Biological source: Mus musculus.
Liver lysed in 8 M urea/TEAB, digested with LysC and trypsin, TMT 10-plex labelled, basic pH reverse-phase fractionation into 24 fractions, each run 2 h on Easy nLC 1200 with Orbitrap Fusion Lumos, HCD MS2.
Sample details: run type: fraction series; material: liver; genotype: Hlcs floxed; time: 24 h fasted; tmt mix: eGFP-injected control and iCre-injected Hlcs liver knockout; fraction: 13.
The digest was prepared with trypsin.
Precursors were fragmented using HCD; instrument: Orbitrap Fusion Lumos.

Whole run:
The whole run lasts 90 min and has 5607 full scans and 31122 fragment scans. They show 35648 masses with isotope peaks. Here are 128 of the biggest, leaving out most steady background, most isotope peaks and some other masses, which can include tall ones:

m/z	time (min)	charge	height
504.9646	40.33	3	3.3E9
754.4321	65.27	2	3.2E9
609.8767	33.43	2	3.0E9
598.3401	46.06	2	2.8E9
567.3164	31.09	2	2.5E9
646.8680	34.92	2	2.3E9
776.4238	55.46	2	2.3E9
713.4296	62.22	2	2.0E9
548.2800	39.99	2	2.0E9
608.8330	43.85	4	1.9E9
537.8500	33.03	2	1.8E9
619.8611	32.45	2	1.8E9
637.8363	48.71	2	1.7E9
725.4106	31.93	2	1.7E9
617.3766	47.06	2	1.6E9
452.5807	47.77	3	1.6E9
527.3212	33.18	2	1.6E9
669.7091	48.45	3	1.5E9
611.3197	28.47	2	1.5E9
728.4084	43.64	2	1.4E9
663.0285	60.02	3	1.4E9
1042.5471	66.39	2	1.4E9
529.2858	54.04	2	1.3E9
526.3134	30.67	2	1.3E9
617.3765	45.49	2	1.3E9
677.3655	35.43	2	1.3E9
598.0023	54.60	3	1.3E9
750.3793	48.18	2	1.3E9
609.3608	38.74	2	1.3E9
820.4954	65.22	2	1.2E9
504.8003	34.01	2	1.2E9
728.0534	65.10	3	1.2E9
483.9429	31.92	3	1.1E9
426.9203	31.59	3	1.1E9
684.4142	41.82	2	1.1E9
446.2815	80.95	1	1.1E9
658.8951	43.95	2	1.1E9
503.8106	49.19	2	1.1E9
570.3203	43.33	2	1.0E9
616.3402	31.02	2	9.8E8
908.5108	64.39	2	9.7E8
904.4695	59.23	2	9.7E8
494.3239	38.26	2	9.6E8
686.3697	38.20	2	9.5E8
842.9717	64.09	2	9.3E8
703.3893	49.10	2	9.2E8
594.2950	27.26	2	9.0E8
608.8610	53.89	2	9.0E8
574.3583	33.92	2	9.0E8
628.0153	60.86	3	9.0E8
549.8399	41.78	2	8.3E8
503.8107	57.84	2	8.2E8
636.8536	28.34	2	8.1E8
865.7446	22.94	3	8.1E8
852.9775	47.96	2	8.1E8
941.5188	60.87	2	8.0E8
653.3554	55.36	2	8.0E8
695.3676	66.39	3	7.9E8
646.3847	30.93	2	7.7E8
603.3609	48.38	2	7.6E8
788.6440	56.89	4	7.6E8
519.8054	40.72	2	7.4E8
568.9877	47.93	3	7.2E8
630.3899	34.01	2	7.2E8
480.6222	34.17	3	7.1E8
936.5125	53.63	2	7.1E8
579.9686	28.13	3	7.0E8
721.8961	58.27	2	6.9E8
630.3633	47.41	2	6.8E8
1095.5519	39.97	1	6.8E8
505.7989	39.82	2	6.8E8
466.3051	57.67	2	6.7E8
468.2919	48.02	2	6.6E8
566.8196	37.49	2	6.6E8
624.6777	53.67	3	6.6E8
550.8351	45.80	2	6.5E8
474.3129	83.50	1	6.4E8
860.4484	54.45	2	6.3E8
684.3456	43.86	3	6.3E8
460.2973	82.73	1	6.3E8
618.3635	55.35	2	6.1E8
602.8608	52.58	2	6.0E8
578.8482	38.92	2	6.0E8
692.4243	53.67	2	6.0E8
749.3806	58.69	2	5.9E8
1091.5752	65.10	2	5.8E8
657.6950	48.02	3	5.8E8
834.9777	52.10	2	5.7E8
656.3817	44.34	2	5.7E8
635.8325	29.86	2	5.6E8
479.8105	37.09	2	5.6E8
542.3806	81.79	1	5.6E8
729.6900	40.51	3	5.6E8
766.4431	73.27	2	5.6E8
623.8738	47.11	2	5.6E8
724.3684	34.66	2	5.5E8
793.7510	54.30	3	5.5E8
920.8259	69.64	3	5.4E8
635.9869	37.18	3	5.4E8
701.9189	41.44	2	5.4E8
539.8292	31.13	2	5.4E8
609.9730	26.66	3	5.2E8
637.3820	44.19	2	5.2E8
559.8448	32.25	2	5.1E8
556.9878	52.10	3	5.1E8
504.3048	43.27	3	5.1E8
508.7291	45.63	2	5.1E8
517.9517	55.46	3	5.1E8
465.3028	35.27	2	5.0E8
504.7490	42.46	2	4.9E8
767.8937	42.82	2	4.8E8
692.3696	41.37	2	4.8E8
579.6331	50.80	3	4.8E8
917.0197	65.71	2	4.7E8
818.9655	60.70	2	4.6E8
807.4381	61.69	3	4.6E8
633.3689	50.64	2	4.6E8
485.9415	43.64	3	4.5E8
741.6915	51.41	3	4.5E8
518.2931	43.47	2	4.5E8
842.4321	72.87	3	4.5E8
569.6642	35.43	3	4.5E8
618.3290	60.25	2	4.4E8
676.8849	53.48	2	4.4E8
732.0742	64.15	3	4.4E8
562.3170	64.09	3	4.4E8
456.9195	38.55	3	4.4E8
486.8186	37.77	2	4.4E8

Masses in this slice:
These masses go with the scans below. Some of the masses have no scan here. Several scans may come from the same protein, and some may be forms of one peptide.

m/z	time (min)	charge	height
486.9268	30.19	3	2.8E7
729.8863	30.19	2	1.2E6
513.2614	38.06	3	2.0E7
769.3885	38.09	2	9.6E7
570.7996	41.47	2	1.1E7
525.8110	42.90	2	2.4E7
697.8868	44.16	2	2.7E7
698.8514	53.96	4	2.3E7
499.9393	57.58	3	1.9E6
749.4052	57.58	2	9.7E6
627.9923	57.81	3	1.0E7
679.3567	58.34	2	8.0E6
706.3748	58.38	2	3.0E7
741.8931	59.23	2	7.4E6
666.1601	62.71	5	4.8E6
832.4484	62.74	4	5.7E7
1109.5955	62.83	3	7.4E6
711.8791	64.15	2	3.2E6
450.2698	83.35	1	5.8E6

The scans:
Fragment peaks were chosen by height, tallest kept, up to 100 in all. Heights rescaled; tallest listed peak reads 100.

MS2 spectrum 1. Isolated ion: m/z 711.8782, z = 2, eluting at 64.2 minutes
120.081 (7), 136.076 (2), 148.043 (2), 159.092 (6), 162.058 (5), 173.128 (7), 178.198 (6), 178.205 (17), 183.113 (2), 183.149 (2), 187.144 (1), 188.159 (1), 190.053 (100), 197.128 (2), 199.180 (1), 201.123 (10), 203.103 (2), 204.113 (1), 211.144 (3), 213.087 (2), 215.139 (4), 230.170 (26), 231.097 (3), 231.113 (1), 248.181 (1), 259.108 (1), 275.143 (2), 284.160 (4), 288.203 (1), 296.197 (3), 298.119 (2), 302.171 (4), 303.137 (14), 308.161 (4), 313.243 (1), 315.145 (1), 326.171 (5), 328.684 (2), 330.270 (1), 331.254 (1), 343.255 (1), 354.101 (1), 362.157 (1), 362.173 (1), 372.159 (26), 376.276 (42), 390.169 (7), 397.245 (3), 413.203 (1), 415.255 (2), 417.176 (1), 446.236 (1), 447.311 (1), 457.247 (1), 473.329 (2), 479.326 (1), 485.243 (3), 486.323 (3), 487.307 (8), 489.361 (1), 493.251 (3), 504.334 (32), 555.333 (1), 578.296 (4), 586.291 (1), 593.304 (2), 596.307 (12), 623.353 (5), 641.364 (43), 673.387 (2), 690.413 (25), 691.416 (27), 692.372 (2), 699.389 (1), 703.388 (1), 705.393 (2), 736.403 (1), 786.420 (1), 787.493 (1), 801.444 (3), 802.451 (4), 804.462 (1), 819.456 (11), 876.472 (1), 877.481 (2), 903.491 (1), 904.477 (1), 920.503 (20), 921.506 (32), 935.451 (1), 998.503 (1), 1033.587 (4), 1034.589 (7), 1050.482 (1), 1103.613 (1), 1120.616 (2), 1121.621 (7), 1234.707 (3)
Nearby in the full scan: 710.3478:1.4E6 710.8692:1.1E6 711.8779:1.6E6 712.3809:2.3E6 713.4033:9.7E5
Assigned peaks:
159.092	W immonium
162.058	a1
173.128	internal IS-CO
183.113	internal IS-H2O
187.144	internal IT-CO
190.053	b1
197.128	internal IT-H2O
201.123	internal IS
203.103	internal TE-CO
213.087	internal TE-H2O
215.139	internal IT
230.170	cleaved tag
231.097	internal TE
275.143	a2
284.160	internal SIT-H2O
302.171	internal SIT
303.137	b2
315.145	internal WQ
326.171	b3-CH4SO
362.173	a3
372.159	b3-H2O
376.276	y1
390.169	b3
415.255	internal ISIT
417.176	internal TEW
485.243	b4-H2O
486.323	y2-H2O
487.307	y2-NH3
504.334	y2
586.291	b5-H2O
673.387	y3-NH3
690.413	y3
801.444	y4-H2O
819.456	y4
920.503	y5
1033.587	y6
1120.616	y7
Top candidate: [+42.0106]-M[+15.9949]ISITEWQK[+229.1629] 99%
From: Vesicle transport protein GOT1A (Golt1a, Q9DCQ3)

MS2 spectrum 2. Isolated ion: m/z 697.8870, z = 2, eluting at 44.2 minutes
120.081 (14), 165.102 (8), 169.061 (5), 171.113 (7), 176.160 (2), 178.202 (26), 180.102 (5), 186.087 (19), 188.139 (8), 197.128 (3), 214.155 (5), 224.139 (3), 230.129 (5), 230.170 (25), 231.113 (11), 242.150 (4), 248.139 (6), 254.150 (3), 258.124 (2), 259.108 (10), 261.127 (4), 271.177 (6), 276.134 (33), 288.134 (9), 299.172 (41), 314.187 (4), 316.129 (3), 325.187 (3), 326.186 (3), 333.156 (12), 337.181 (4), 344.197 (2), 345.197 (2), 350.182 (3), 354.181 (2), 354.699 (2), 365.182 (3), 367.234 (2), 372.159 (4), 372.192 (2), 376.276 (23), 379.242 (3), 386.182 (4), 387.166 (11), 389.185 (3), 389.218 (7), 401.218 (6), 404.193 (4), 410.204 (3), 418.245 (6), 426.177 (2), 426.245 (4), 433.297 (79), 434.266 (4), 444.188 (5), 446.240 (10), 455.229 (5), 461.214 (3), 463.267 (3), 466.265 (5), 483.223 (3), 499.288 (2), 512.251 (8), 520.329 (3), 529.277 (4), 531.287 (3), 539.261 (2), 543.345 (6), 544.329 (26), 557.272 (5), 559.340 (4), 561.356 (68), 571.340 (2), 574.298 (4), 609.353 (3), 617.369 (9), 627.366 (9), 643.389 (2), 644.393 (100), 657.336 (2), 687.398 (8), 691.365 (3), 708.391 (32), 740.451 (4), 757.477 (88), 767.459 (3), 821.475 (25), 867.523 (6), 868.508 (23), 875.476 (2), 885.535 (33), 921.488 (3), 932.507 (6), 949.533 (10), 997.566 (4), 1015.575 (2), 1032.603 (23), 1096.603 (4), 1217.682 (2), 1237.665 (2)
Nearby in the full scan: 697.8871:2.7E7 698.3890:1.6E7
Assigned peaks:
120.081	F immonium
171.113	b2
230.170	cleaved tag
271.177	a3
299.172	b3
333.156	internal GQF
376.276	y1
389.185	internal QLM[+15.9949]
389.218	internal FQL
404.193	internal QFQ
418.245	a4
433.297	y2
446.240	b4
461.214	internal GQFQ
543.345	y3-H2O
544.329	y3-NH3
557.272	b5-NH3
561.356	y3
574.298	b5
644.393	y4-CH4SO
691.365	y4-NH3
708.391	y4
757.477	y5-CH4SO
821.475	y5
885.535	y6-CH4SO
932.507	y6-NH3
949.533	y6
1032.603	y7-CH4SO
1096.603	y7
1217.682	y9-CH4SO
Top candidate: IGQFQLM[+15.9949]QGK[+229.1629] 99%
From: Isovaleryl-CoA dehydrogenase, mitochondrial (Ivd, Q9JHI5)

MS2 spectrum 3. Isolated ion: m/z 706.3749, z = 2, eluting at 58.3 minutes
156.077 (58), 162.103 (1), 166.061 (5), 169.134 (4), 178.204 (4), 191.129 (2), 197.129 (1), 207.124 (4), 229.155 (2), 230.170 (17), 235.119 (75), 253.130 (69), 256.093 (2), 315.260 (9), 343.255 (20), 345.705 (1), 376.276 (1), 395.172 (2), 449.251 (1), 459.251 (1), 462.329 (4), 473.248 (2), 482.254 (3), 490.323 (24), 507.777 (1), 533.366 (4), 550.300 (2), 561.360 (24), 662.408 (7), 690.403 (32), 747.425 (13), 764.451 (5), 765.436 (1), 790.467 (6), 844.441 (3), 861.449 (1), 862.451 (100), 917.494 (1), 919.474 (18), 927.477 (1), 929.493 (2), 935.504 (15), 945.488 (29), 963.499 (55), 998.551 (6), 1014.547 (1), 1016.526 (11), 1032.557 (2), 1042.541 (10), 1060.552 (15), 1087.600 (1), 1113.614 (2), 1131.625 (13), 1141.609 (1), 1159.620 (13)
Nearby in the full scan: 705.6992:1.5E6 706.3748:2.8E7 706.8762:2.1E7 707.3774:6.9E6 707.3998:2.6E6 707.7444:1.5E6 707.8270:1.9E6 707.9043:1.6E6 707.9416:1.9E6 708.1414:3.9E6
Assigned peaks:
156.077	y1
169.134	internal PV-CO
197.129	internal PV
230.170	cleaved tag
235.119	y2-H2O
253.130	y2
315.260	a1
343.255	b1
449.251	y4
462.329	a2
490.323	b2
533.366	a3
550.300	y5
561.360	b3
662.408	a4
690.403	b4
747.425	b5
844.441	b6-H2O
862.451	b6
935.504	a7
945.488	b7-H2O
963.499	b7
1032.557	a8
1042.541	b8-H2O
1060.552	b8
1131.625	a9
1141.609	b9-H2O
1159.620	b9
Top candidate: [+229.1629]-LFAEGDTPVPH 99%
From: Nicotinate-nucleotide pyrophosphorylase [carboxylating] (Qprt, Q91X91)

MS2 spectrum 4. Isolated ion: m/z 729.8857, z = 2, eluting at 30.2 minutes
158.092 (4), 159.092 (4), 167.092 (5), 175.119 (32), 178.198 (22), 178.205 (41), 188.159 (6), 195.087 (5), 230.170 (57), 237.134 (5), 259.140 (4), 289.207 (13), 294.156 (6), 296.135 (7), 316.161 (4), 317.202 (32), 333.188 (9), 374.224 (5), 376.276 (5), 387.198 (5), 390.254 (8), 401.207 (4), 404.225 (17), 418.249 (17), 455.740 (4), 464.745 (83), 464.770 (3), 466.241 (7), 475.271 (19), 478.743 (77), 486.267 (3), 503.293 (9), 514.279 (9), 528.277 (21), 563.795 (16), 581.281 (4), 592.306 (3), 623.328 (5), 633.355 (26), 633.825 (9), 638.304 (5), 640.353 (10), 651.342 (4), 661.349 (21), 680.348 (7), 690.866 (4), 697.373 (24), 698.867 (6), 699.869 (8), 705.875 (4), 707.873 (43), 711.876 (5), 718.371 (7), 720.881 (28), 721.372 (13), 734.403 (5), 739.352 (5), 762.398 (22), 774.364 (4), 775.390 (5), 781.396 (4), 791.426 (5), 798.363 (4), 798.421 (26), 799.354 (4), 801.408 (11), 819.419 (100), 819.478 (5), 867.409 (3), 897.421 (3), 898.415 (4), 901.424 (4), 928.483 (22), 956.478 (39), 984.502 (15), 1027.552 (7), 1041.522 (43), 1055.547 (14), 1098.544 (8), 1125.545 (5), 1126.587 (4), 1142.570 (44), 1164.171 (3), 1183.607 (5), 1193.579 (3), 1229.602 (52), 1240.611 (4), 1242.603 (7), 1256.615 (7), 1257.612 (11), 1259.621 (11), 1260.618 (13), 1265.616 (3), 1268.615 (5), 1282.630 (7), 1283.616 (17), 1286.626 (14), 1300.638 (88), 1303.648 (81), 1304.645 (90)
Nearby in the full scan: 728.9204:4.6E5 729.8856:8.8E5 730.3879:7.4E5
Assigned peaks:
158.092	y1-NH3
159.092	W immonium
167.092	internal GH-CO
175.119	y1
195.087	internal GH
230.170	cleaved tag
237.134	internal HV
259.140	y2-NH3
289.207	a1
294.156	internal GHV
296.135	internal TGH
316.161	y3-NH3
317.202	b1
333.188	y3
387.198	y4-NH3
390.254	a2
404.225	y4
418.249	b2
475.271	b3
478.743	b7++
486.267	y5-NH3
503.293	y5
528.277	b8++
563.795	b9++
592.306	b10++
623.328	y6-NH3
633.355	a4
633.825	b11-H2O++
640.353	y6
661.349	b4
680.348	y7-NH3
697.373	y7
720.881	prec-H2O++
721.372	prec-NH3++
734.403	a5
762.398	b5
781.396	y8-NH3
791.426	a6
798.421	y8
801.408	b6-H2O
819.419	b6
928.483	a7
956.478	b7
984.502	y9
1027.552	a8
1041.522	y10
1055.547	b8
1125.545	y11-NH3
1126.587	b9
1142.570	y11
1183.607	b10
Top candidate: [+229.1629]-STGWTGHVAGTR 99%
From: Nicotinate-nucleotide pyrophosphorylase [carboxylating] (Qprt, Q91X91)

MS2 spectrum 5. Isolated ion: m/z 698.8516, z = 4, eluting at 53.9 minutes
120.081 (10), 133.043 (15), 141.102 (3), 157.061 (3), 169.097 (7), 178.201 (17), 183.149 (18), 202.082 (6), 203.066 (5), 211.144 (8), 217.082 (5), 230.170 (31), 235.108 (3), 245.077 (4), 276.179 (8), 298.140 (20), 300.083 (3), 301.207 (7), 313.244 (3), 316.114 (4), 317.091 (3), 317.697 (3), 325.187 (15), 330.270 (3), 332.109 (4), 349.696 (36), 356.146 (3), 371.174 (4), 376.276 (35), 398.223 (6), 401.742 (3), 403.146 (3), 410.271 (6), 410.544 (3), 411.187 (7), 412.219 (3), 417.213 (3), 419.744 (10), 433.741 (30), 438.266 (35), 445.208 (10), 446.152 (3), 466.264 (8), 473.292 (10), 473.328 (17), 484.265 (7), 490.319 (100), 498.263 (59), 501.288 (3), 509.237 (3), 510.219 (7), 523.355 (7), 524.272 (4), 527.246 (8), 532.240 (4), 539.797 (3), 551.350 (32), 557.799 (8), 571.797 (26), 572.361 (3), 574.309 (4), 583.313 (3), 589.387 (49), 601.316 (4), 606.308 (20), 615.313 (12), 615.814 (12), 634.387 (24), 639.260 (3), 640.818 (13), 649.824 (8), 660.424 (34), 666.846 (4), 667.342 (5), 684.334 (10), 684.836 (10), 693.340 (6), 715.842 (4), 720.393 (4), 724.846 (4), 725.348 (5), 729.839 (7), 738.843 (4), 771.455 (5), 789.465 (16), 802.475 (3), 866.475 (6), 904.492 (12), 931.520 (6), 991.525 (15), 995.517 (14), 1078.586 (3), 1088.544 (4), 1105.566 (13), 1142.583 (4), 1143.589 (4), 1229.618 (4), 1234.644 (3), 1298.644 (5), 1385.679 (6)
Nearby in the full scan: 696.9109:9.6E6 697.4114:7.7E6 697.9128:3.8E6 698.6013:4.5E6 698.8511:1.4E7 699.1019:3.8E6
Assigned peaks:
120.081	F immonium
133.043	C(cam) immonium
141.102	internal PA-CO
169.097	internal PA
183.149	internal PL-CO
202.082	internal NS
203.066	internal SD
211.144	internal PL
217.082	internal DE-CO
230.170	cleaved tag
235.108	internal FS
245.077	internal DE
276.179	b3++
298.140	internal PAE
301.207	b1
316.114	internal DEA
325.187	internal PLN
332.109	internal SDE
349.696	b4++
371.174	internal C[+57.0215]PL
376.276	y1
398.223	b5++
403.146	internal SDEA
410.271	a2
412.219	internal PLNS
433.741	b6++
438.266	b2
445.208	internal PAEF
446.152	internal NSDE
473.292	y2-NH3
490.319	y2
498.263	b7++
523.355	a3
527.246	internal PLNSD
532.240	internal PAEFS
551.350	b3
571.797	b8++
572.361	y3-NH3
589.387	y3
601.316	y9-NH3++
606.308	b9-H2O++
615.313	b9++
615.814	b9++ isotope
634.387	b4-CH4SO
649.824	b10-H2O++
660.424	y4
729.839	b11-H2O++
738.843	b11++
771.455	y5-H2O
789.465	y5
802.475	b6-CH4SO
866.475	b6
904.492	y6
931.520	b7-CH4SO
991.525	y7
995.517	b7
1078.586	b8-CH4SO
1088.544	y8-NH3
1105.566	y8
1142.583	b8
1143.589	b8 isotope
1229.618	b9
1298.644	b10-H2O
Top candidate: [+229.1629]-AHIM[+15.9949]PAEFSSC[+57.0215]PLNSDEAVNK[+229.1629] isolated at M+1 99%
From: Ester hydrolase C11orf54 homolog (Q91V76)

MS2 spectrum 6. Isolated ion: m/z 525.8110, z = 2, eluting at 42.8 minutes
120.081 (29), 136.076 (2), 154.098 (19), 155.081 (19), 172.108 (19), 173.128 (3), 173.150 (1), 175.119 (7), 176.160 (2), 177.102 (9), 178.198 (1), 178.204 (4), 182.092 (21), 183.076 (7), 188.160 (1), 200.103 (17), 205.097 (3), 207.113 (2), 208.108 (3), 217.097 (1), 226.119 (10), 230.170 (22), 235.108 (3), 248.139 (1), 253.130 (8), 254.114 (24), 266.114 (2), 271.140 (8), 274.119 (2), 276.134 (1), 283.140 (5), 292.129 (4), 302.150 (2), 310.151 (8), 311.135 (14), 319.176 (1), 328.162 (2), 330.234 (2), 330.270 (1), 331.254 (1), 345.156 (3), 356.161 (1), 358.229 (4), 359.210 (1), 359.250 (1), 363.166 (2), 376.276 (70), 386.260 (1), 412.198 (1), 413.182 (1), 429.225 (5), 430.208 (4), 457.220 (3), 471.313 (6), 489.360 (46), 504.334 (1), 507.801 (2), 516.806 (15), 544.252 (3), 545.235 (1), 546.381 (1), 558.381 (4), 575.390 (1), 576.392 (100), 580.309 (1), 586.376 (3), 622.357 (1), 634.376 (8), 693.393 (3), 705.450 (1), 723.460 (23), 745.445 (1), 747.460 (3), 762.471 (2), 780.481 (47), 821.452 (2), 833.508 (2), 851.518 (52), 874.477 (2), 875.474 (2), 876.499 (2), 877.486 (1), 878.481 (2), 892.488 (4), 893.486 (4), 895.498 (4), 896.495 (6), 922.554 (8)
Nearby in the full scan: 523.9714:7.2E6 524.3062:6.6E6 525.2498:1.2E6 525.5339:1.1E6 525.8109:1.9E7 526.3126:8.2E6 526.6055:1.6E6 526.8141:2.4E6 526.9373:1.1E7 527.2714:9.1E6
Assigned peaks:
120.081	F immonium
172.108	a2
177.102	internal GF-CO
182.092	b2-H2O
183.076	b2-NH3
200.103	b2
205.097	internal GF
207.113	internal FS-CO
217.097	internal FS-H2O
230.170	cleaved tag
235.108	internal FS
253.130	b3-H2O
254.114	b3-NH3
271.140	b3
274.119	internal GFS-H2O
276.134	internal AGF
292.129	internal GFS
310.151	b4-H2O
311.135	b4-NH3
328.162	b4
359.250	y1-NH3
363.166	internal AGFS
376.276	y1
457.220	b5-H2O
489.360	y2
516.806	prec-H2O++
544.252	b6-H2O
545.235	b6-NH3
558.381	y3-H2O
576.392	y3
705.450	y4-H2O
723.460	y4
762.471	y5-H2O
780.481	y5
833.508	y6-H2O
851.518	y6
922.554	y7
Top candidate: QAAGFSLK[+229.1629] 99%
From: Nicotinate-nucleotide pyrophosphorylase [carboxylating] (Qprt, Q91X91)

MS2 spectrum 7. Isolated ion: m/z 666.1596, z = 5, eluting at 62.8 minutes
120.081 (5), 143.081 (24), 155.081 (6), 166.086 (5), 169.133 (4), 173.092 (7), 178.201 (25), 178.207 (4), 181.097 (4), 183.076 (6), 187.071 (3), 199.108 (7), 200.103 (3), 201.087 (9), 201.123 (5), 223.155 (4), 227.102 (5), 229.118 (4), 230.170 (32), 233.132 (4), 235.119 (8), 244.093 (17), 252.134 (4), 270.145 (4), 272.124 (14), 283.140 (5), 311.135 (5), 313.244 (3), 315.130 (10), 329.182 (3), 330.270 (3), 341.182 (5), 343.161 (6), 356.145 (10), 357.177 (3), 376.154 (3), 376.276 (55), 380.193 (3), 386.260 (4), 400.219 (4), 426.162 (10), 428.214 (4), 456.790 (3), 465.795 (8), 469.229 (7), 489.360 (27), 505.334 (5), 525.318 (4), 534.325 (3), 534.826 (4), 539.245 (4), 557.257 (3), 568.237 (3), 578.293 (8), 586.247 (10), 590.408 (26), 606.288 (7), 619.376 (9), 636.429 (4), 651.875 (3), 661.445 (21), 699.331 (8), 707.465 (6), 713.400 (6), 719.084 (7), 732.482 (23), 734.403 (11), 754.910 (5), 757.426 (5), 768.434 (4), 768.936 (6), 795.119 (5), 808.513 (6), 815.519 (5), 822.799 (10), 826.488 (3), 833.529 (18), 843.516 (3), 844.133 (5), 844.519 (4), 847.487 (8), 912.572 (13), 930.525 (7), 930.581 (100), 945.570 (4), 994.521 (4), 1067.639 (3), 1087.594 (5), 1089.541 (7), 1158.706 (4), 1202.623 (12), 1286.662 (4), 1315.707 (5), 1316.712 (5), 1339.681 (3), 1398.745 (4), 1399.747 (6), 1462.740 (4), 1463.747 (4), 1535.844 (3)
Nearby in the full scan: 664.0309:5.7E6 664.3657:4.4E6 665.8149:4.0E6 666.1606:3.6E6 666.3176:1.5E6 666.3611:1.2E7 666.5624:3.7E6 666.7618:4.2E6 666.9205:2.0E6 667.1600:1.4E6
Assigned peaks:
120.081	F immonium
143.081	b2
155.081	internal TA-H2O
173.092	internal TA
181.097	internal PT-H2O
183.076	internal AE-H2O
187.071	internal AD
199.108	internal PT
200.103	internal AGA
201.087	internal AE
201.123	internal DL-CO
227.102	internal PE
229.118	internal DL
230.170	cleaved tag
235.119	internal HP
244.093	internal GAD
252.134	internal PTA-H2O
270.145	internal PTA
272.124	b3
315.130	internal AGAD
341.182	internal PTAA
343.161	b4
356.145	internal PEE
357.177	internal GADL
376.154	internal M[+15.9949]LD
376.276	y1
380.193	internal ELH
456.790	y7-H2O++
465.795	y7++
469.229	internal PEEL
489.360	y2
505.334	internal FK[+229.1629]
525.318	y8-H2O++
534.325	y8++
534.826	y8++ isotope
568.237	b7-H2O
586.247	b7
590.408	y3
606.288	internal PEELH
619.376	internal NFK[+229.1629]
661.445	y4
699.331	b8
713.400	internal K[+229.1629]PEE
732.482	y5
734.403	internal DNFK[+229.1629]
768.434	y12++
768.936	y12++ isotope
815.519	y6-H2O
833.529	y6
912.572	y7-H2O
930.581	y7
994.521	b11-CH4SO
1067.639	y8
Top candidate: AAEAGADLVM[+15.9949]LDNFK[+229.1629]PEELHPTAATLK[+229.1629] 99%
From: Nicotinate-nucleotide pyrophosphorylase [carboxylating] (Qprt, Q91X91)

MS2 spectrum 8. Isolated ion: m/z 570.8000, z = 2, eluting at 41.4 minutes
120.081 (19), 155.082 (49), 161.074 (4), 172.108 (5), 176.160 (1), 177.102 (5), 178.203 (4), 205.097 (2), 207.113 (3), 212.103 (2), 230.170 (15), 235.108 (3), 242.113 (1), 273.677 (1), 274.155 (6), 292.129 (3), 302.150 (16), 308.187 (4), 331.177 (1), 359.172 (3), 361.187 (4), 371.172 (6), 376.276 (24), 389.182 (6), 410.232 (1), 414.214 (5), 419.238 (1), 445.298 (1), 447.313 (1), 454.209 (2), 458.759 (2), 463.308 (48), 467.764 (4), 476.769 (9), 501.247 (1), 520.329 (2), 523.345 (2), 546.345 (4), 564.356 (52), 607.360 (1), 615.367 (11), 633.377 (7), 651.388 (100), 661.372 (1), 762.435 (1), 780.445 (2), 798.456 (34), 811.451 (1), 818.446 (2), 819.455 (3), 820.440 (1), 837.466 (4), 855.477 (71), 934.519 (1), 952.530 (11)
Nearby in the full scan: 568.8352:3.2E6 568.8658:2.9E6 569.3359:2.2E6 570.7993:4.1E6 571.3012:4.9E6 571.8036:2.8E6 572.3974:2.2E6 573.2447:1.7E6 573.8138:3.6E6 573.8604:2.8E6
Assigned peaks:
120.081	F immonium
155.082	internal PG
161.074	a2
177.102	internal GF-CO
205.097	internal GF
207.113	internal FS-CO
230.170	cleaved tag
235.108	internal FS
292.129	internal GFS
302.150	internal PGF
376.276	y1
389.182	internal PGFS
419.238	y6-H2O++
445.298	y2-H2O
463.308	y2
467.764	y7-H2O++
476.769	y7++
546.345	y3-H2O
564.356	y3
633.377	y4-H2O
651.388	y4
780.445	y5-H2O
798.456	y5
837.466	y6-H2O
855.477	y6
934.519	y7-H2O
952.530	y7
Top candidate: GMPGFSTSK[+229.1629] 99%
From: Isovaleryl-CoA dehydrogenase, mitochondrial (Ivd, Q9JHI5)

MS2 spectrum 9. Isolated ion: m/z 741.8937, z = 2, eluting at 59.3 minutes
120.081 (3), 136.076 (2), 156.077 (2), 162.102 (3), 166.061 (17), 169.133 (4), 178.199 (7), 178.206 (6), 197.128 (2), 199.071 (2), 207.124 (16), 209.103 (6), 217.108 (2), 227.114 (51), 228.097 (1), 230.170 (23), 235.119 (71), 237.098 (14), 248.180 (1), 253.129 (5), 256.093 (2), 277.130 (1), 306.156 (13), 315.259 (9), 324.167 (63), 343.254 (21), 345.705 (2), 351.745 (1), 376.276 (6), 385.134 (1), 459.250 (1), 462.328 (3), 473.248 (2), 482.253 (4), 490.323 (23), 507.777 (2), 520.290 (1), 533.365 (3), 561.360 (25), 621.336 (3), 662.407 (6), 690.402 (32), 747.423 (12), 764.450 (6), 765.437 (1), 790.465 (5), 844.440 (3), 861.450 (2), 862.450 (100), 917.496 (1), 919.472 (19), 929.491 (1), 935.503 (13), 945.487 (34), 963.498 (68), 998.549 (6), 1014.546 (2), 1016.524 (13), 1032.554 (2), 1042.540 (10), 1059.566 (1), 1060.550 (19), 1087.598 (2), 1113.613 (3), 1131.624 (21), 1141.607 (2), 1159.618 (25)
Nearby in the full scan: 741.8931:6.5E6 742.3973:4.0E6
Against scan 3, the neutral mass is about 71.04 Da heavier. Recurring here: scan 3's b2, b3, b4, b5, b6, b7, b8 and b9. Moved by the same mass: that scan's y1 to 227.114 (y2 here), y2 to 324.167 (y3 here), y4 to 520.290 (y5 here), y5 to 621.336 (y6 here).
Assigned peaks:
120.081	F immonium
169.133	internal PV-CO
197.128	internal PV
207.124	internal PH-CO
209.103	y2-H2O
227.114	y2
230.170	cleaved tag
235.119	internal PH
306.156	y3-H2O
315.259	a1
324.167	y3
343.254	b1
462.328	a2
490.323	b2
520.290	y5
533.365	a3
561.360	b3
621.336	y6
662.407	a4
690.402	b4
747.423	b5
844.440	b6-H2O
862.450	b6
935.503	a7
945.487	b7-H2O
963.498	b7
1032.554	a8
1042.540	b8-H2O
1060.550	b8
1131.624	a9
1141.607	b9-H2O
1159.618	b9
Top candidate: [+229.1629]-LFAEGDTPVPHA 99%
From: Nicotinate-nucleotide pyrophosphorylase [carboxylating] (Qprt, Q91X91)

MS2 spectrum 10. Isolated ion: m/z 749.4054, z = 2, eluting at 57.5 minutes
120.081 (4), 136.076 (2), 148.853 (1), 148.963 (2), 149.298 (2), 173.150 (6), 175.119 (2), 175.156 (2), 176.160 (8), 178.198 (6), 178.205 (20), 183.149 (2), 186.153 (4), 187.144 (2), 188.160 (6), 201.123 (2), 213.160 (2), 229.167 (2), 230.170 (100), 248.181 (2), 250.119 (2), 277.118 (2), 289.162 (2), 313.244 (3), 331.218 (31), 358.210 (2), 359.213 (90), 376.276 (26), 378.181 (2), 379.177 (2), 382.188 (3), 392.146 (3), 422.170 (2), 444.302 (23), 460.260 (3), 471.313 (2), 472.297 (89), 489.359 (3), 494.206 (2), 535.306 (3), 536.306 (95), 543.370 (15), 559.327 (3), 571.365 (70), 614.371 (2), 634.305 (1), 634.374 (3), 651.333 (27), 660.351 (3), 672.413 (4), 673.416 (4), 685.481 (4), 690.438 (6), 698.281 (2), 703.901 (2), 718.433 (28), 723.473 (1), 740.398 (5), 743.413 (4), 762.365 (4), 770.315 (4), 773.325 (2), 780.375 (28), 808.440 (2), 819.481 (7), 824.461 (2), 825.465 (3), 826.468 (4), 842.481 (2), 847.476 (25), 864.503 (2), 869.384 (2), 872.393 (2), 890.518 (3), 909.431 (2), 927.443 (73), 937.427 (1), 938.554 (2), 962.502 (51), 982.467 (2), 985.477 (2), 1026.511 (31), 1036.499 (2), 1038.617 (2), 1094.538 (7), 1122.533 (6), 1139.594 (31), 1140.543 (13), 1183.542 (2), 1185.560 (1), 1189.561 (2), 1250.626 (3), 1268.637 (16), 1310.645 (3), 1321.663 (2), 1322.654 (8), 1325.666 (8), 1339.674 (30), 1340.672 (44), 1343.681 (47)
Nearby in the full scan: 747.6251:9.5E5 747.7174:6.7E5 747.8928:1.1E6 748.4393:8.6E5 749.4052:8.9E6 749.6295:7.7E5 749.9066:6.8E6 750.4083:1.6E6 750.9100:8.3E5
Assigned peaks:
120.081	F immonium
213.160	internal LV
230.170	cleaved tag
277.118	internal FE
331.218	a1
359.213	b1
376.276	y1
392.146	internal FED
444.302	a2
472.297	b2
536.306	y2
543.370	a3
571.365	b3
634.305	y3-NH3
651.333	y3
690.438	a4
718.433	b4
740.398	prec-H2O++
762.365	y4-H2O
780.375	y4
819.481	a5
847.476	b5
909.431	y5-H2O
927.443	y5
962.502	b6
1026.511	y6
1094.538	a7
1122.533	b7
1139.594	y7
Top candidate: [+229.1629]-ELVFEDC[+57.0215]K[+229.1629] 99%
From: Isovaleryl-CoA dehydrogenase, mitochondrial (Ivd, Q9JHI5)

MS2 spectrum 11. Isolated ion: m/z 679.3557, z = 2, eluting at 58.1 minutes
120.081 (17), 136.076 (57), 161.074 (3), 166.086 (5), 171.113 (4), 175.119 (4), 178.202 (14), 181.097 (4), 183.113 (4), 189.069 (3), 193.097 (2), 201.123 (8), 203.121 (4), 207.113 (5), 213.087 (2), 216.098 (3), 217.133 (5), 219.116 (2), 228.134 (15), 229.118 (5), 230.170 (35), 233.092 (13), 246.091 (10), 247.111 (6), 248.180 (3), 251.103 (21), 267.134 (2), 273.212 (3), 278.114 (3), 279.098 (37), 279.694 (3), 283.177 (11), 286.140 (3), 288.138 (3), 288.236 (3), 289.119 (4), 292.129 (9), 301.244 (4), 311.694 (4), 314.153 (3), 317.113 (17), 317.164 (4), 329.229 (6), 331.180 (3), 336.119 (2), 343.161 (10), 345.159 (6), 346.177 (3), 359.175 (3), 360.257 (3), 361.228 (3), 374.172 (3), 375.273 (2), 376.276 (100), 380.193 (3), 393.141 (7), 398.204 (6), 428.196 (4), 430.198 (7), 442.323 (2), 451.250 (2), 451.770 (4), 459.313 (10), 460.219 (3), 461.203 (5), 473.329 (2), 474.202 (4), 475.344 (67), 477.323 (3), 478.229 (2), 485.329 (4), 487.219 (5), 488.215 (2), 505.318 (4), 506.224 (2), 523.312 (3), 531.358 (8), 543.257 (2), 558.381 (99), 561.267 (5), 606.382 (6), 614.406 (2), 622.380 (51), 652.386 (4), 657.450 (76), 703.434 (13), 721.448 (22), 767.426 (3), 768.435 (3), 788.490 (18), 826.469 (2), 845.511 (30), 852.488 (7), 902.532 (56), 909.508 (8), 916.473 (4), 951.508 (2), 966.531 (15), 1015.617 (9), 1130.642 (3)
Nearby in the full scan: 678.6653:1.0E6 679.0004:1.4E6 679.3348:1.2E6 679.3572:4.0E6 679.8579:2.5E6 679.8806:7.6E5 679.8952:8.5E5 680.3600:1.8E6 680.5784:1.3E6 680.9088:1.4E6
Assigned peaks:
136.076	Y immonium
228.134	internal LGG
230.170	cleaved tag
246.091	internal GGM
251.103	a2
279.098	b2
286.140	internal DLG
288.138	internal GMV
343.161	internal DLGG
345.159	internal GGMV
346.177	internal VM[+15.9949]V
359.175	internal LGGM
374.172	b3-H2O
376.276	y1
475.344	y2
478.229	a5
488.215	b5-H2O
506.224	b5
558.381	y3-CH4SO
622.380	y3
657.450	y4-CH4SO
703.434	y4-H2O
721.448	y4
788.490	y5-CH4SO
845.511	y6-CH4SO
852.488	y5
902.532	y7-CH4SO
909.508	y6
966.531	y7
1015.617	y8-CH4SO
1130.642	y9-CH4SO
Top candidate: YDLGGMVM[+15.9949]VK[+229.1629] 99%
From: Nicotinate-nucleotide pyrophosphorylase [carboxylating] (Qprt, Q91X91)

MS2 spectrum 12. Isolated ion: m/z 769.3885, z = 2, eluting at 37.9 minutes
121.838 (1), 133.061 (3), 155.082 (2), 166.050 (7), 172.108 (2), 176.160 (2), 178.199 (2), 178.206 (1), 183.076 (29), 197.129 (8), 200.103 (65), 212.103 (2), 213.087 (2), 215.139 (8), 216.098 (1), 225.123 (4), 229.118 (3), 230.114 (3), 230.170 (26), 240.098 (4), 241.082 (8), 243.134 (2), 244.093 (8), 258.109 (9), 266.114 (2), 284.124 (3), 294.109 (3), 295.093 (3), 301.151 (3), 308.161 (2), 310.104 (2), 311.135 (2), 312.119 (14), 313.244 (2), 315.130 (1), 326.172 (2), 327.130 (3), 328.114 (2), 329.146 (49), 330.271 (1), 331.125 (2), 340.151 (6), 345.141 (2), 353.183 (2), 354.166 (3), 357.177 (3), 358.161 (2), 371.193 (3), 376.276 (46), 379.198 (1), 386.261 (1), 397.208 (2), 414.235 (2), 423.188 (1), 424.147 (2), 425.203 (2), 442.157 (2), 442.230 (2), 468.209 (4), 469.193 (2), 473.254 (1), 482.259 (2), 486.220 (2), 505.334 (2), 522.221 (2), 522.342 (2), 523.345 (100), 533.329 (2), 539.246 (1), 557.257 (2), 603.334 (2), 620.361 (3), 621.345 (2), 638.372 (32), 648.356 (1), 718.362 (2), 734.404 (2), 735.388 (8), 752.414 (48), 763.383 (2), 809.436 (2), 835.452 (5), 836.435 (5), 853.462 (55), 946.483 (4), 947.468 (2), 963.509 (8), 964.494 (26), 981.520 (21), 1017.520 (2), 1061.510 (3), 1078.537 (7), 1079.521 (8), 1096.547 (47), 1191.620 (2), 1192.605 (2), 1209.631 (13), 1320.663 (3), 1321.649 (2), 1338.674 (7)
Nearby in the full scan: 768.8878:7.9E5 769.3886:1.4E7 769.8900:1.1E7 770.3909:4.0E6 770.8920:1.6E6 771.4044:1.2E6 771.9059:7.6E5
Assigned peaks:
172.108	a2
183.076	b2-NH3
200.103	b2
212.103	internal QT-H2O
215.139	internal EI-CO
216.098	internal TN
225.123	internal EI-H2O
229.118	internal ID
230.114	internal QT
230.170	cleaved tag
240.098	internal QE-H2O
243.134	internal EI
244.093	internal DQ
258.109	internal QE
301.151	a3
311.135	b3-H2O
312.119	b3-NH3
327.130	internal DQT-H2O
329.146	b3
331.125	internal TND
340.151	internal EID-H2O
345.141	internal DQT
353.183	internal QEI-H2O
357.177	internal IDQ
358.161	internal EID
371.193	internal QEI
376.276	y1
414.235	a4
425.203	b4-NH3
442.230	b4
482.259	y6-H2O++
486.220	internal QEID
505.334	y2-H2O
523.345	y2
539.246	b5-H2O
557.257	b5
620.361	y3-H2O
621.345	y3-NH3
638.372	y3
734.404	y4-H2O
735.388	y4-NH3
752.414	y4
835.452	y5-H2O
836.435	y5-NH3
853.462	y5
963.509	y6-H2O
964.494	y6-NH3
981.520	y6
1078.537	y7-H2O
1079.521	y7-NH3
1096.547	y7
1191.620	y8-H2O
1192.605	y8-NH3
1209.631	y8
1320.663	y9-H2O
1321.649	y9-NH3
1338.674	y9
Top candidate: AQEIDQTNDFK[+229.1629] 99%
From: Isovaleryl-CoA dehydrogenase, mitochondrial (Ivd, Q9JHI5)

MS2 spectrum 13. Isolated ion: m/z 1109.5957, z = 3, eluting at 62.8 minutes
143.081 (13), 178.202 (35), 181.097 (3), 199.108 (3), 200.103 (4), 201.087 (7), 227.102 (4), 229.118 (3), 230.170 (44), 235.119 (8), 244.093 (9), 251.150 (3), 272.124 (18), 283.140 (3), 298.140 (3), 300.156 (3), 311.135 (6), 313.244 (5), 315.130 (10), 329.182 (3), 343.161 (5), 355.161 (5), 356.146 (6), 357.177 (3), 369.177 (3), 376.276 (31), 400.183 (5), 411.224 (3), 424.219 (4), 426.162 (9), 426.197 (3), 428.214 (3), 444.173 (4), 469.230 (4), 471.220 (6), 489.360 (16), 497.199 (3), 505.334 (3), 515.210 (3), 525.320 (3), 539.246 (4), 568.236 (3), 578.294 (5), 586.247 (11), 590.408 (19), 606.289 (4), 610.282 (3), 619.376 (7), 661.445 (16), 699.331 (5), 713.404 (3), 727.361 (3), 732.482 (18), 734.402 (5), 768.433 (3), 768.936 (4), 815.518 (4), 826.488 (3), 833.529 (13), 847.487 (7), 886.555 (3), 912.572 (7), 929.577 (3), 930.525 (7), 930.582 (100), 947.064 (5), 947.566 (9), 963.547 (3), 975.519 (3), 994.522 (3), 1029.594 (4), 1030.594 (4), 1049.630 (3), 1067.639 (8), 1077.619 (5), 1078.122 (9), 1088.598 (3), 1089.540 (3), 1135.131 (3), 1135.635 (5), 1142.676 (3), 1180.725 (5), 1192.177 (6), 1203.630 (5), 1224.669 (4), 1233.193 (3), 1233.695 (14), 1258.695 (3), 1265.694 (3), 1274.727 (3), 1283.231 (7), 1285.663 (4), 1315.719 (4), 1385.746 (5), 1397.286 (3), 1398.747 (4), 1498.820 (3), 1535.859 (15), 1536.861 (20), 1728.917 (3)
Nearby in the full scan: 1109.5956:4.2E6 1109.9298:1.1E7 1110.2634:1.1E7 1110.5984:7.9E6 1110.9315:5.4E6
Same neutral mass as scan 7, at another charge and at about the same time. Shared peaks include scan 7's y2, y3, y4, y5, y6, y7, y8 and y12++.
Assigned peaks:
143.081	b2
181.097	internal PT-H2O
199.108	internal PT
200.103	internal AGA
201.087	internal AE
227.102	internal PE
229.118	internal DL
230.170	cleaved tag
235.119	internal HP
244.093	internal GAD
251.150	internal LH
272.124	b3
300.156	internal ADL
315.130	internal AGAD
343.161	b4
356.146	internal PEE
357.177	internal GADL
376.276	y1
400.183	b5
469.230	internal PEEL
471.220	b6
489.360	y2
505.334	internal FK[+229.1629]
525.320	y8-H2O++
568.236	b7-H2O
586.247	b7
590.408	y3
606.289	internal PEELH
619.376	internal NFK[+229.1629]
661.445	y4
699.331	b8
713.404	internal K[+229.1629]PEE
732.482	y5
734.402	internal DNFK[+229.1629]
768.433	y12++
768.936	y12++ isotope
815.518	y6-H2O
833.529	y6
912.572	y7-H2O
930.582	y7
947.064	y13++
947.566	y13++ isotope
994.522	b11-CH4SO
1049.630	y8-H2O
1067.639	y8
1077.619	y15++
1078.122	y15++ isotope
1135.131	y16++
1135.635	y16++ isotope
1180.725	y9
1535.859	y12
1536.861	y12 isotope
Top candidate: AAEAGADLVM[+15.9949]LDNFK[+229.1629]PEELHPTAATLK[+229.1629] 99%
From: Nicotinate-nucleotide pyrophosphorylase [carboxylating] (Qprt, Q91X91)

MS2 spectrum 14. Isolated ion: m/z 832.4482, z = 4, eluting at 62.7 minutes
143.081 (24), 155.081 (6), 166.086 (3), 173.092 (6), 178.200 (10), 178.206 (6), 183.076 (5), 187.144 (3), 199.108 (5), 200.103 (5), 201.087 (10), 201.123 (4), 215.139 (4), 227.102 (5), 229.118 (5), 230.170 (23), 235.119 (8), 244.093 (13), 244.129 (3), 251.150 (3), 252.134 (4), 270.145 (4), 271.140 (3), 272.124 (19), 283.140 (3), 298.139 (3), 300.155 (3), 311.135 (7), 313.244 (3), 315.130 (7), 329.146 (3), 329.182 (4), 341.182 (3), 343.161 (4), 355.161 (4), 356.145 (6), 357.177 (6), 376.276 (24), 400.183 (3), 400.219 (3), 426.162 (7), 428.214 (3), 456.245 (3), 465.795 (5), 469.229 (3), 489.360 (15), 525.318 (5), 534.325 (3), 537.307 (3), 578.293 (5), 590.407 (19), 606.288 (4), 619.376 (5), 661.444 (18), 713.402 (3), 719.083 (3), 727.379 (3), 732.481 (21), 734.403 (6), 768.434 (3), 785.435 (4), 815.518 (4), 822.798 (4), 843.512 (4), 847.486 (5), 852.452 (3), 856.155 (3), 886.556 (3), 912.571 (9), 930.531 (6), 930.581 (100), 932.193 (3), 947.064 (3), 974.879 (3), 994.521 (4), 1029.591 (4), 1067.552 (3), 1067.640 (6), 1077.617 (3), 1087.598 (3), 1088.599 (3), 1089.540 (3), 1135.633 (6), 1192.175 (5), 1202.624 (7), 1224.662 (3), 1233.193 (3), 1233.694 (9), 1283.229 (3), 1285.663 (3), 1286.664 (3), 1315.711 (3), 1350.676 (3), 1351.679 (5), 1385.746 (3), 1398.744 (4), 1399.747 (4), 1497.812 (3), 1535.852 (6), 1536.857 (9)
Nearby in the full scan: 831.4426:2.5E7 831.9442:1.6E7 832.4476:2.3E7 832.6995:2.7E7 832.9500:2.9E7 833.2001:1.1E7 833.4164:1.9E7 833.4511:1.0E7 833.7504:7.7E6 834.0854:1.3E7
The same neutral mass as scan 13, in a different charge state and at about the same time. Shared peaks include that scan's y4, y5, y7, y8, y12, y12++, y13++ and y15++.
Assigned peaks:
143.081	b2
155.081	internal TA-H2O
173.092	internal TA
183.076	internal AE-H2O
187.144	internal TL-CO
199.108	internal PT
200.103	internal AGA
201.087	internal AE
201.123	internal DL-CO
215.139	internal TL
227.102	internal PE
229.118	internal DL
230.170	cleaved tag
235.119	internal HP
244.093	internal GAD
244.129	a3
251.150	internal LH
252.134	internal PTA-H2O
270.145	internal PTA
272.124	b3
300.155	internal ADL
315.130	internal AGAD
329.146	internal AEAG
341.182	internal PTAA
343.161	b4
356.145	internal PEE
357.177	internal GADL
376.276	y1
400.183	b5
465.795	y7++
469.229	internal PEEL
489.360	y2
525.318	y8-H2O++
534.325	y8++
590.407	y3
606.288	internal PEELH
619.376	internal NFK[+229.1629]
661.444	y4
713.402	internal K[+229.1629]PEE
732.481	y5
734.403	internal DNFK[+229.1629]
768.434	y12++
815.518	y6-H2O
912.571	y7-H2O
930.581	y7
947.064	y13++
994.521	b11-CH4SO
1067.640	y8
1077.617	y15++
1535.852	y12
1536.857	y12 isotope
Top candidate: AAEAGADLVM[+15.9949]LDNFK[+229.1629]PEELHPTAATLK[+229.1629] 99%
From: Nicotinate-nucleotide pyrophosphorylase [carboxylating] (Qprt, Q91X91)

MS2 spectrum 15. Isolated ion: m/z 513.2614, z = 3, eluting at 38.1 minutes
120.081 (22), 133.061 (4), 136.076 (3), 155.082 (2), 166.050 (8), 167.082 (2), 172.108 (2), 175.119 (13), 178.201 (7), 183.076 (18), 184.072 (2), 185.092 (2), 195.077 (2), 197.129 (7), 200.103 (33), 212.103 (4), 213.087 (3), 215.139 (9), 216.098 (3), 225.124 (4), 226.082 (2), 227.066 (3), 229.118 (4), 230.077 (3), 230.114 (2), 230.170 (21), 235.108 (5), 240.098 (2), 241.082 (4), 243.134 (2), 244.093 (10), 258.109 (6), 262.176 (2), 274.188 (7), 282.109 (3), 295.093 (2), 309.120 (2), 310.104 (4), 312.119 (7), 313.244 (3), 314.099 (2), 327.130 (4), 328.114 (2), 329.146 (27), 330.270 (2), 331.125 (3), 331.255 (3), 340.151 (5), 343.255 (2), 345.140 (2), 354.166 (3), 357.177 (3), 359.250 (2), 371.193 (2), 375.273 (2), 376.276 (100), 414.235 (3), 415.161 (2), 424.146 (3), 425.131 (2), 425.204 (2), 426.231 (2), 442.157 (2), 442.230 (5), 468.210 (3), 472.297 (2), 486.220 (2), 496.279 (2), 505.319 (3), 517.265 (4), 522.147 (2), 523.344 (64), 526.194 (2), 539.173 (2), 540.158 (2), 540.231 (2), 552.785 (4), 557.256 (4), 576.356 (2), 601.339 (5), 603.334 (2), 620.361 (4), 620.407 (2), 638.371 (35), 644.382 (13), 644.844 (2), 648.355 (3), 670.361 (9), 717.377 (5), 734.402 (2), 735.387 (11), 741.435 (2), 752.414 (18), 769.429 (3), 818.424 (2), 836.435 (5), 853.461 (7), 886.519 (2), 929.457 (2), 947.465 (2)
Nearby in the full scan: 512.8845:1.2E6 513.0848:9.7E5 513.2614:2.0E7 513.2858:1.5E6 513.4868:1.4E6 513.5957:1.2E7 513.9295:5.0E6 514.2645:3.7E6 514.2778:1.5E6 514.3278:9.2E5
The same neutral mass as scan 12, in a different charge state and at about the same time. The peaks in common include that scan's b3, b4, b5, y1, y2, y3, y4 and y5.
Assigned peaks:
120.081	F immonium
172.108	a2
183.076	b2-NH3
200.103	b2
212.103	internal QT-H2O
215.139	internal EI-CO
216.098	internal TN
225.124	internal EI-H2O
229.118	internal ID
230.077	internal ND
230.114	internal QT
230.170	cleaved tag
240.098	internal QE-H2O
243.134	internal EI
244.093	internal DQ
258.109	internal QE
262.176	y2++
312.119	b3-NH3
327.130	internal DQT-H2O
329.146	b3
331.125	internal TND
345.140	internal DQT
357.177	internal IDQ
359.250	y1-NH3
371.193	internal QEI
376.276	y1
414.235	a4
425.204	b4-NH3
442.230	b4
486.220	internal QEID
523.344	y2
540.231	b5-NH3
557.256	b5
620.361	y3-H2O
638.371	y3
734.402	y4-H2O
735.387	y4-NH3
752.414	y4
836.435	y5-NH3
853.461	y5
Top candidate: AQEIDQTNDFK[+229.1629] 99%
From: Isovaleryl-CoA dehydrogenase, mitochondrial (Ivd, Q9JHI5)

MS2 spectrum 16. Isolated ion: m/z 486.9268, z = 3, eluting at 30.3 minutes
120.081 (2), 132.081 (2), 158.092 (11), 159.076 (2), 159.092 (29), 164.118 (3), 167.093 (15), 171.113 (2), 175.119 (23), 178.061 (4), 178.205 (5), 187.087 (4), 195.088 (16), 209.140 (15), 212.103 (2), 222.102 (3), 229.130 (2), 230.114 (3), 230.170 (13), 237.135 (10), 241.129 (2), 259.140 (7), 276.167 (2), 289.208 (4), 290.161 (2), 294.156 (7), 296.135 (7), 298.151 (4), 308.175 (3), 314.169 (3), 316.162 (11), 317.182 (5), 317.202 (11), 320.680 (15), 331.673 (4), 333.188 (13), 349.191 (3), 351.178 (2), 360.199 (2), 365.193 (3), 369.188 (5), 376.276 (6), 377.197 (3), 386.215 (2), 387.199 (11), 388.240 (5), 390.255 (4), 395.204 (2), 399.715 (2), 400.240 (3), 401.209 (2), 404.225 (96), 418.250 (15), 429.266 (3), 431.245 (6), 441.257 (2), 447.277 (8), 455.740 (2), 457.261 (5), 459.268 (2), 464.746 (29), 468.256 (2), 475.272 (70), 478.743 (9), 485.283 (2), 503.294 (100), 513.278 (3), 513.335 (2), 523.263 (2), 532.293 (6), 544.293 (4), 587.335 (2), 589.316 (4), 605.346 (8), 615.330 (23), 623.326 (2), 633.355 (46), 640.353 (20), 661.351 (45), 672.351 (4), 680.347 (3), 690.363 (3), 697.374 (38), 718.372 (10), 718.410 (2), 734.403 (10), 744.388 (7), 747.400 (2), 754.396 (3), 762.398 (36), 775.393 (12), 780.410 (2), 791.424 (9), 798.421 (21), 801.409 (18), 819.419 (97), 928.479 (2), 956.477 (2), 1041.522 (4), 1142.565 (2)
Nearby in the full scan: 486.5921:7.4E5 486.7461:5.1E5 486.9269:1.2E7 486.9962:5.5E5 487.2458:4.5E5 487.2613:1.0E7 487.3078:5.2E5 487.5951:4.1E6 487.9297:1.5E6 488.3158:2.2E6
The same neutral mass as scan 4, in a different charge state and at about the same time. Recurring here: that scan's y3, y4, y5, y6, y7, y8, y10 and y11.
Assigned peaks:
158.092	y1-NH3
159.076	internal TG
159.092	W immonium
167.093	internal GH-CO
171.113	internal VA
175.119	y1
195.088	internal GH
209.140	internal HV-CO
212.103	internal AGT-H2O
230.114	internal AGT
230.170	cleaved tag
237.135	internal HV
259.140	y2-NH3
276.167	y2
289.208	a1
294.156	internal GHV
296.135	internal TGH
316.162	y3-NH3
317.202	b1
320.680	y6++
333.188	y3
349.191	y7++
365.193	internal GHVA
386.215	y4-H2O
387.199	y4-NH3
390.255	a2
395.204	internal TGHV
399.715	y8++
400.240	b2-H2O
404.225	y4
418.250	b2
447.277	a3
457.261	b3-H2O
475.272	b3
478.743	b7++
485.283	y5-H2O
503.294	y5
623.326	y6-NH3
633.355	a4
640.353	y6
661.351	b4
680.347	y7-NH3
697.374	y7
734.403	a5
744.388	b5-H2O
762.398	b5
780.410	y8-H2O
791.424	a6
798.421	y8
801.409	b6-H2O
819.419	b6
928.479	a7
956.477	b7
1041.522	y10
1142.565	y11
Top candidate: [+229.1629]-STGWTGHVAGTR 99%
From: Nicotinate-nucleotide pyrophosphorylase [carboxylating] (Qprt, Q91X91)

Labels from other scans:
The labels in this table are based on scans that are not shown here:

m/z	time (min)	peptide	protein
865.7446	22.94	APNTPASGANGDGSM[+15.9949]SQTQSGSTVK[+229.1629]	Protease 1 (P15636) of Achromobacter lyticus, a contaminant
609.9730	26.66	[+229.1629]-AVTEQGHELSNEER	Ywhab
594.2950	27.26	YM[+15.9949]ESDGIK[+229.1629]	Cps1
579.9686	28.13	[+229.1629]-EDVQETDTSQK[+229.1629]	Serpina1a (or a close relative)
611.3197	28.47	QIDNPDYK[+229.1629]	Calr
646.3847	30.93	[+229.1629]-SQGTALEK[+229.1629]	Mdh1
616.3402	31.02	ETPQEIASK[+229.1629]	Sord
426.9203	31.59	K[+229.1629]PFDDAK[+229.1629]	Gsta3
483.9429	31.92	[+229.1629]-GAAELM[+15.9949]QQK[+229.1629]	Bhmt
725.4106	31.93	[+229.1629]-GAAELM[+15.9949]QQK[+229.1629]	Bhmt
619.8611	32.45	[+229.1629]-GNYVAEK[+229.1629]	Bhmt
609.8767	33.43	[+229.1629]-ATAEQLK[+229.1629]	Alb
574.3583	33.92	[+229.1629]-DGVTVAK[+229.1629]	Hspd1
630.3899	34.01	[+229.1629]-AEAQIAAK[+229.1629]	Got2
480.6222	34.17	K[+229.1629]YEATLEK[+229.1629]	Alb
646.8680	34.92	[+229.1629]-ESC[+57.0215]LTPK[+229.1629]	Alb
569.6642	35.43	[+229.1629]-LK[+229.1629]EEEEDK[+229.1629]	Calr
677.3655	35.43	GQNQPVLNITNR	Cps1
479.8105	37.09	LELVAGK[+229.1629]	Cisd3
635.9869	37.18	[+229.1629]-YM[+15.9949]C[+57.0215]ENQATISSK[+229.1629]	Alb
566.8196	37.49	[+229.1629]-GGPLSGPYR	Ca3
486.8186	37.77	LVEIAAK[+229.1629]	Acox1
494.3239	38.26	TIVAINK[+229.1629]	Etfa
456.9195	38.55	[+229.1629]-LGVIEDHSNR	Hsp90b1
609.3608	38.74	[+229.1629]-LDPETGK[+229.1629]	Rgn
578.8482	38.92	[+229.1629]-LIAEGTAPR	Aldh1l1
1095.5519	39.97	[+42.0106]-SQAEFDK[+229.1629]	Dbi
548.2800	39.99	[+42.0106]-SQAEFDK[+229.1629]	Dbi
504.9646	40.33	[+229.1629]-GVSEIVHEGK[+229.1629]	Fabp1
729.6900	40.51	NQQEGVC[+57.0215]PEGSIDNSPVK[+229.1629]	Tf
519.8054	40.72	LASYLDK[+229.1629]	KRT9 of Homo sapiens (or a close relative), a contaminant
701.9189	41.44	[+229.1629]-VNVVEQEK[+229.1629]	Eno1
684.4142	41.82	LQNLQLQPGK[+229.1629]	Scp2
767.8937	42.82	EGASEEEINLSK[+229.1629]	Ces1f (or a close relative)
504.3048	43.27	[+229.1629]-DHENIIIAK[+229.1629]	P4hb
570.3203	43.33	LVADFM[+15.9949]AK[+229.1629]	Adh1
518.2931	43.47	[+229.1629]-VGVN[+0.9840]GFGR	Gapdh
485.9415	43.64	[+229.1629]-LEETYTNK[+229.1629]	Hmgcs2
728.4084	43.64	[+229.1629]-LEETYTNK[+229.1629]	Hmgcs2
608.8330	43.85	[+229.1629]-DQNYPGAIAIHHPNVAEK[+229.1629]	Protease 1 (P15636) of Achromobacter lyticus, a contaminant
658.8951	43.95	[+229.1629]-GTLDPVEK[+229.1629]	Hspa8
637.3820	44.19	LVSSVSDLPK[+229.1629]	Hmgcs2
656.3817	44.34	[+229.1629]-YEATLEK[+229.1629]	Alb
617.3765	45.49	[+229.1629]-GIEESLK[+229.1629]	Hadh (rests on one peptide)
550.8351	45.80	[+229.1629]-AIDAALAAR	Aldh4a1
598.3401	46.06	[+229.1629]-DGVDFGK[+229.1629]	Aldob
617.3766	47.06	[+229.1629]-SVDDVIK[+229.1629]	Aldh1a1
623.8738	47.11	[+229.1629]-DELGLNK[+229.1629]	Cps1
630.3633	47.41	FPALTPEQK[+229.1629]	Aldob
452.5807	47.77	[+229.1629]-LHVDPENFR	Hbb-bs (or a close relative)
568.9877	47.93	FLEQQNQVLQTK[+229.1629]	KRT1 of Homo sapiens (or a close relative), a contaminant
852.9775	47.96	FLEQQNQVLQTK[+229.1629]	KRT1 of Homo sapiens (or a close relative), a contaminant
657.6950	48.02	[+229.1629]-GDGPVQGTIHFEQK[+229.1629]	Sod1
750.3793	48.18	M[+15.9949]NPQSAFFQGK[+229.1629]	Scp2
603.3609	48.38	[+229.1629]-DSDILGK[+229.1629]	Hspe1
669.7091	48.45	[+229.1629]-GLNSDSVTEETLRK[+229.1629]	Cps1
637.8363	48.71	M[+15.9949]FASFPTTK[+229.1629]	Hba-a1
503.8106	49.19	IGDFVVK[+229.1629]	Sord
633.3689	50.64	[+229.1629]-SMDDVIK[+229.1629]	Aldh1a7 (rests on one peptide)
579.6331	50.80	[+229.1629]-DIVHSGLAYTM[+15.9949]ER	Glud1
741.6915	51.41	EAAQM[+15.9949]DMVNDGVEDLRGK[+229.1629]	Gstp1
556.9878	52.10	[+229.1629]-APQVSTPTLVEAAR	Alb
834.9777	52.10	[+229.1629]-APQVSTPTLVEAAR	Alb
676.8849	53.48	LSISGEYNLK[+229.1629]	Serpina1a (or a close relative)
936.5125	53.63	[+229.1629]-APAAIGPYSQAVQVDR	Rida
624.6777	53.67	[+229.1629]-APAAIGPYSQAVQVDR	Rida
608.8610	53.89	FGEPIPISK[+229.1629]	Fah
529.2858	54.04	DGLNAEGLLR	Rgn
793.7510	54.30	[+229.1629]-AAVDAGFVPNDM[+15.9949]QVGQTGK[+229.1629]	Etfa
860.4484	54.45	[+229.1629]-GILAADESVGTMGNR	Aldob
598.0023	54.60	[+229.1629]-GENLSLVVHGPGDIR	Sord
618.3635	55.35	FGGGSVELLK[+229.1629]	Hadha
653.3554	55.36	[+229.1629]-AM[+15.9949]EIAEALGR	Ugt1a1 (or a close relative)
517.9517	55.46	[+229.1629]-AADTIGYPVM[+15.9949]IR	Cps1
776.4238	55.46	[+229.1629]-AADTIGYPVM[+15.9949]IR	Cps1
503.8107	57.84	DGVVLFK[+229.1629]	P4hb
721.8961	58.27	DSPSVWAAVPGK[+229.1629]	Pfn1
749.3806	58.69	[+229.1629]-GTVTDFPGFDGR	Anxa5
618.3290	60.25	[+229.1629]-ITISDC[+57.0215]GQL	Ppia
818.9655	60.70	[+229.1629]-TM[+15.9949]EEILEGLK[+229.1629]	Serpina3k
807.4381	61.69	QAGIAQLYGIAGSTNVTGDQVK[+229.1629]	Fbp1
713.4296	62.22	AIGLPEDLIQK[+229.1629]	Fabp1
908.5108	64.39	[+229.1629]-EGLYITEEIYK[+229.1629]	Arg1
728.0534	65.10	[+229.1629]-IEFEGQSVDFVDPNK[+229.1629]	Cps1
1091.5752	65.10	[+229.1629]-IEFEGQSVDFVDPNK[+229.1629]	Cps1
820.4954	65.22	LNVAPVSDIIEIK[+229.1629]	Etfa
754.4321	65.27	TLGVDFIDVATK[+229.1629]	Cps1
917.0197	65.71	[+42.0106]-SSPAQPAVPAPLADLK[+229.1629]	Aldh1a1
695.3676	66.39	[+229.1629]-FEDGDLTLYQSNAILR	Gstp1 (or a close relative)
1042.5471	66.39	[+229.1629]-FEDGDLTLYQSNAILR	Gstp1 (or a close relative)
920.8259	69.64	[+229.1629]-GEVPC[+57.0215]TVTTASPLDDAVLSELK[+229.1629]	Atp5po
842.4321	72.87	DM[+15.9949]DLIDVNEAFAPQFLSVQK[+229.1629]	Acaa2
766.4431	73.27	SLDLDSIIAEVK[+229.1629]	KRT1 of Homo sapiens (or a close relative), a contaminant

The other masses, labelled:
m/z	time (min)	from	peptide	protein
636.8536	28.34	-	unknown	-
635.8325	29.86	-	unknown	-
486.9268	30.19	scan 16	[+229.1629]-STGWTGHVAGTR	Qprt
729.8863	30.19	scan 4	[+229.1629]-STGWTGHVAGTR	Qprt
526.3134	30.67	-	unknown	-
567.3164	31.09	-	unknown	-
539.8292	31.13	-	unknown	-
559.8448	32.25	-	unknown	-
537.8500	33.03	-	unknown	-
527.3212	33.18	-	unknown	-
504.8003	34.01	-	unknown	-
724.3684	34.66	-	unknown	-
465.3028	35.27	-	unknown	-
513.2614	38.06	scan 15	AQEIDQTNDFK[+229.1629]	Ivd
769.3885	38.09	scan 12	AQEIDQTNDFK[+229.1629]	Ivd
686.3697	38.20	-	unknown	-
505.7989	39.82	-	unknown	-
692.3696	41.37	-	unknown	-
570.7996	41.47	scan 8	GMPGFSTSK[+229.1629]	Ivd
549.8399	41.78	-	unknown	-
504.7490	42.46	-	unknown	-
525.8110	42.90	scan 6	QAAGFSLK[+229.1629]	Qprt
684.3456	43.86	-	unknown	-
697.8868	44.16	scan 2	IGQFQLM[+15.9949]QGK[+229.1629]	Ivd
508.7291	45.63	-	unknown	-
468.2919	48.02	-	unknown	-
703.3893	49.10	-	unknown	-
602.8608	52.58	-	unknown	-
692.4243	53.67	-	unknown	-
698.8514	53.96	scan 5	[+229.1629]-AHIM[+15.9949]PAEFSSC[+57.0215]PLNSDEAVNK[+229.1629] isolated at M+1	Ester hydrolase C11orf54 homolog (Q91V76)
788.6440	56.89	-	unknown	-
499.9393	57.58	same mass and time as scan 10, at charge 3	[+229.1629]-ELVFEDC[+57.0215]K[+229.1629]	Ivd
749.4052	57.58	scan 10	[+229.1629]-ELVFEDC[+57.0215]K[+229.1629]	Ivd
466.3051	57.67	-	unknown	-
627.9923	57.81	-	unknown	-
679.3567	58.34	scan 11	YDLGGMVM[+15.9949]VK[+229.1629]	Qprt
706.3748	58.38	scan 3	[+229.1629]-LFAEGDTPVPH	Qprt
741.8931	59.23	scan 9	[+229.1629]-LFAEGDTPVPHA	Qprt
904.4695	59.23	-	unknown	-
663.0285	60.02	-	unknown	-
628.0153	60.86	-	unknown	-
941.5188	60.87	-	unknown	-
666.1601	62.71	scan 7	AAEAGADLVM[+15.9949]LDNFK[+229.1629]PEELHPTAATLK[+229.1629]	Qprt
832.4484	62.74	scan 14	AAEAGADLVM[+15.9949]LDNFK[+229.1629]PEELHPTAATLK[+229.1629]	Qprt
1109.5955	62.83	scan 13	AAEAGADLVM[+15.9949]LDNFK[+229.1629]PEELHPTAATLK[+229.1629]	Qprt
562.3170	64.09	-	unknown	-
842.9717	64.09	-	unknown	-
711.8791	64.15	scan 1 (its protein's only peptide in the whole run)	[+42.0106]-M[+15.9949]ISITEWQK[+229.1629]	Golt1a (rests on one peptide)
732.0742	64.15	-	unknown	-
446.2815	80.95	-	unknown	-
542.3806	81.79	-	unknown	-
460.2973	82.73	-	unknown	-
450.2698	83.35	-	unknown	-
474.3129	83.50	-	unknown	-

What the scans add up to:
- Scans 2, 8, 10, 12 and 15: 4 peptides of Isovaleryl-CoA dehydrogenase, mitochondrial (Ivd, Q9JHI5). These scans cover residues 66-76, 231-239, 253-260 and 317-326 of its 424 residues.
- Scans 3, 4, 6, 7, 9, 11, 13, 14 and 16: 6 peptides of Nicotinate-nucleotide pyrophosphorylase [carboxylating] (Qprt, Q91X91). These scans cover residues 127-138, 162-171, 190-197, 211-237 and 285-296 of its 299 residues.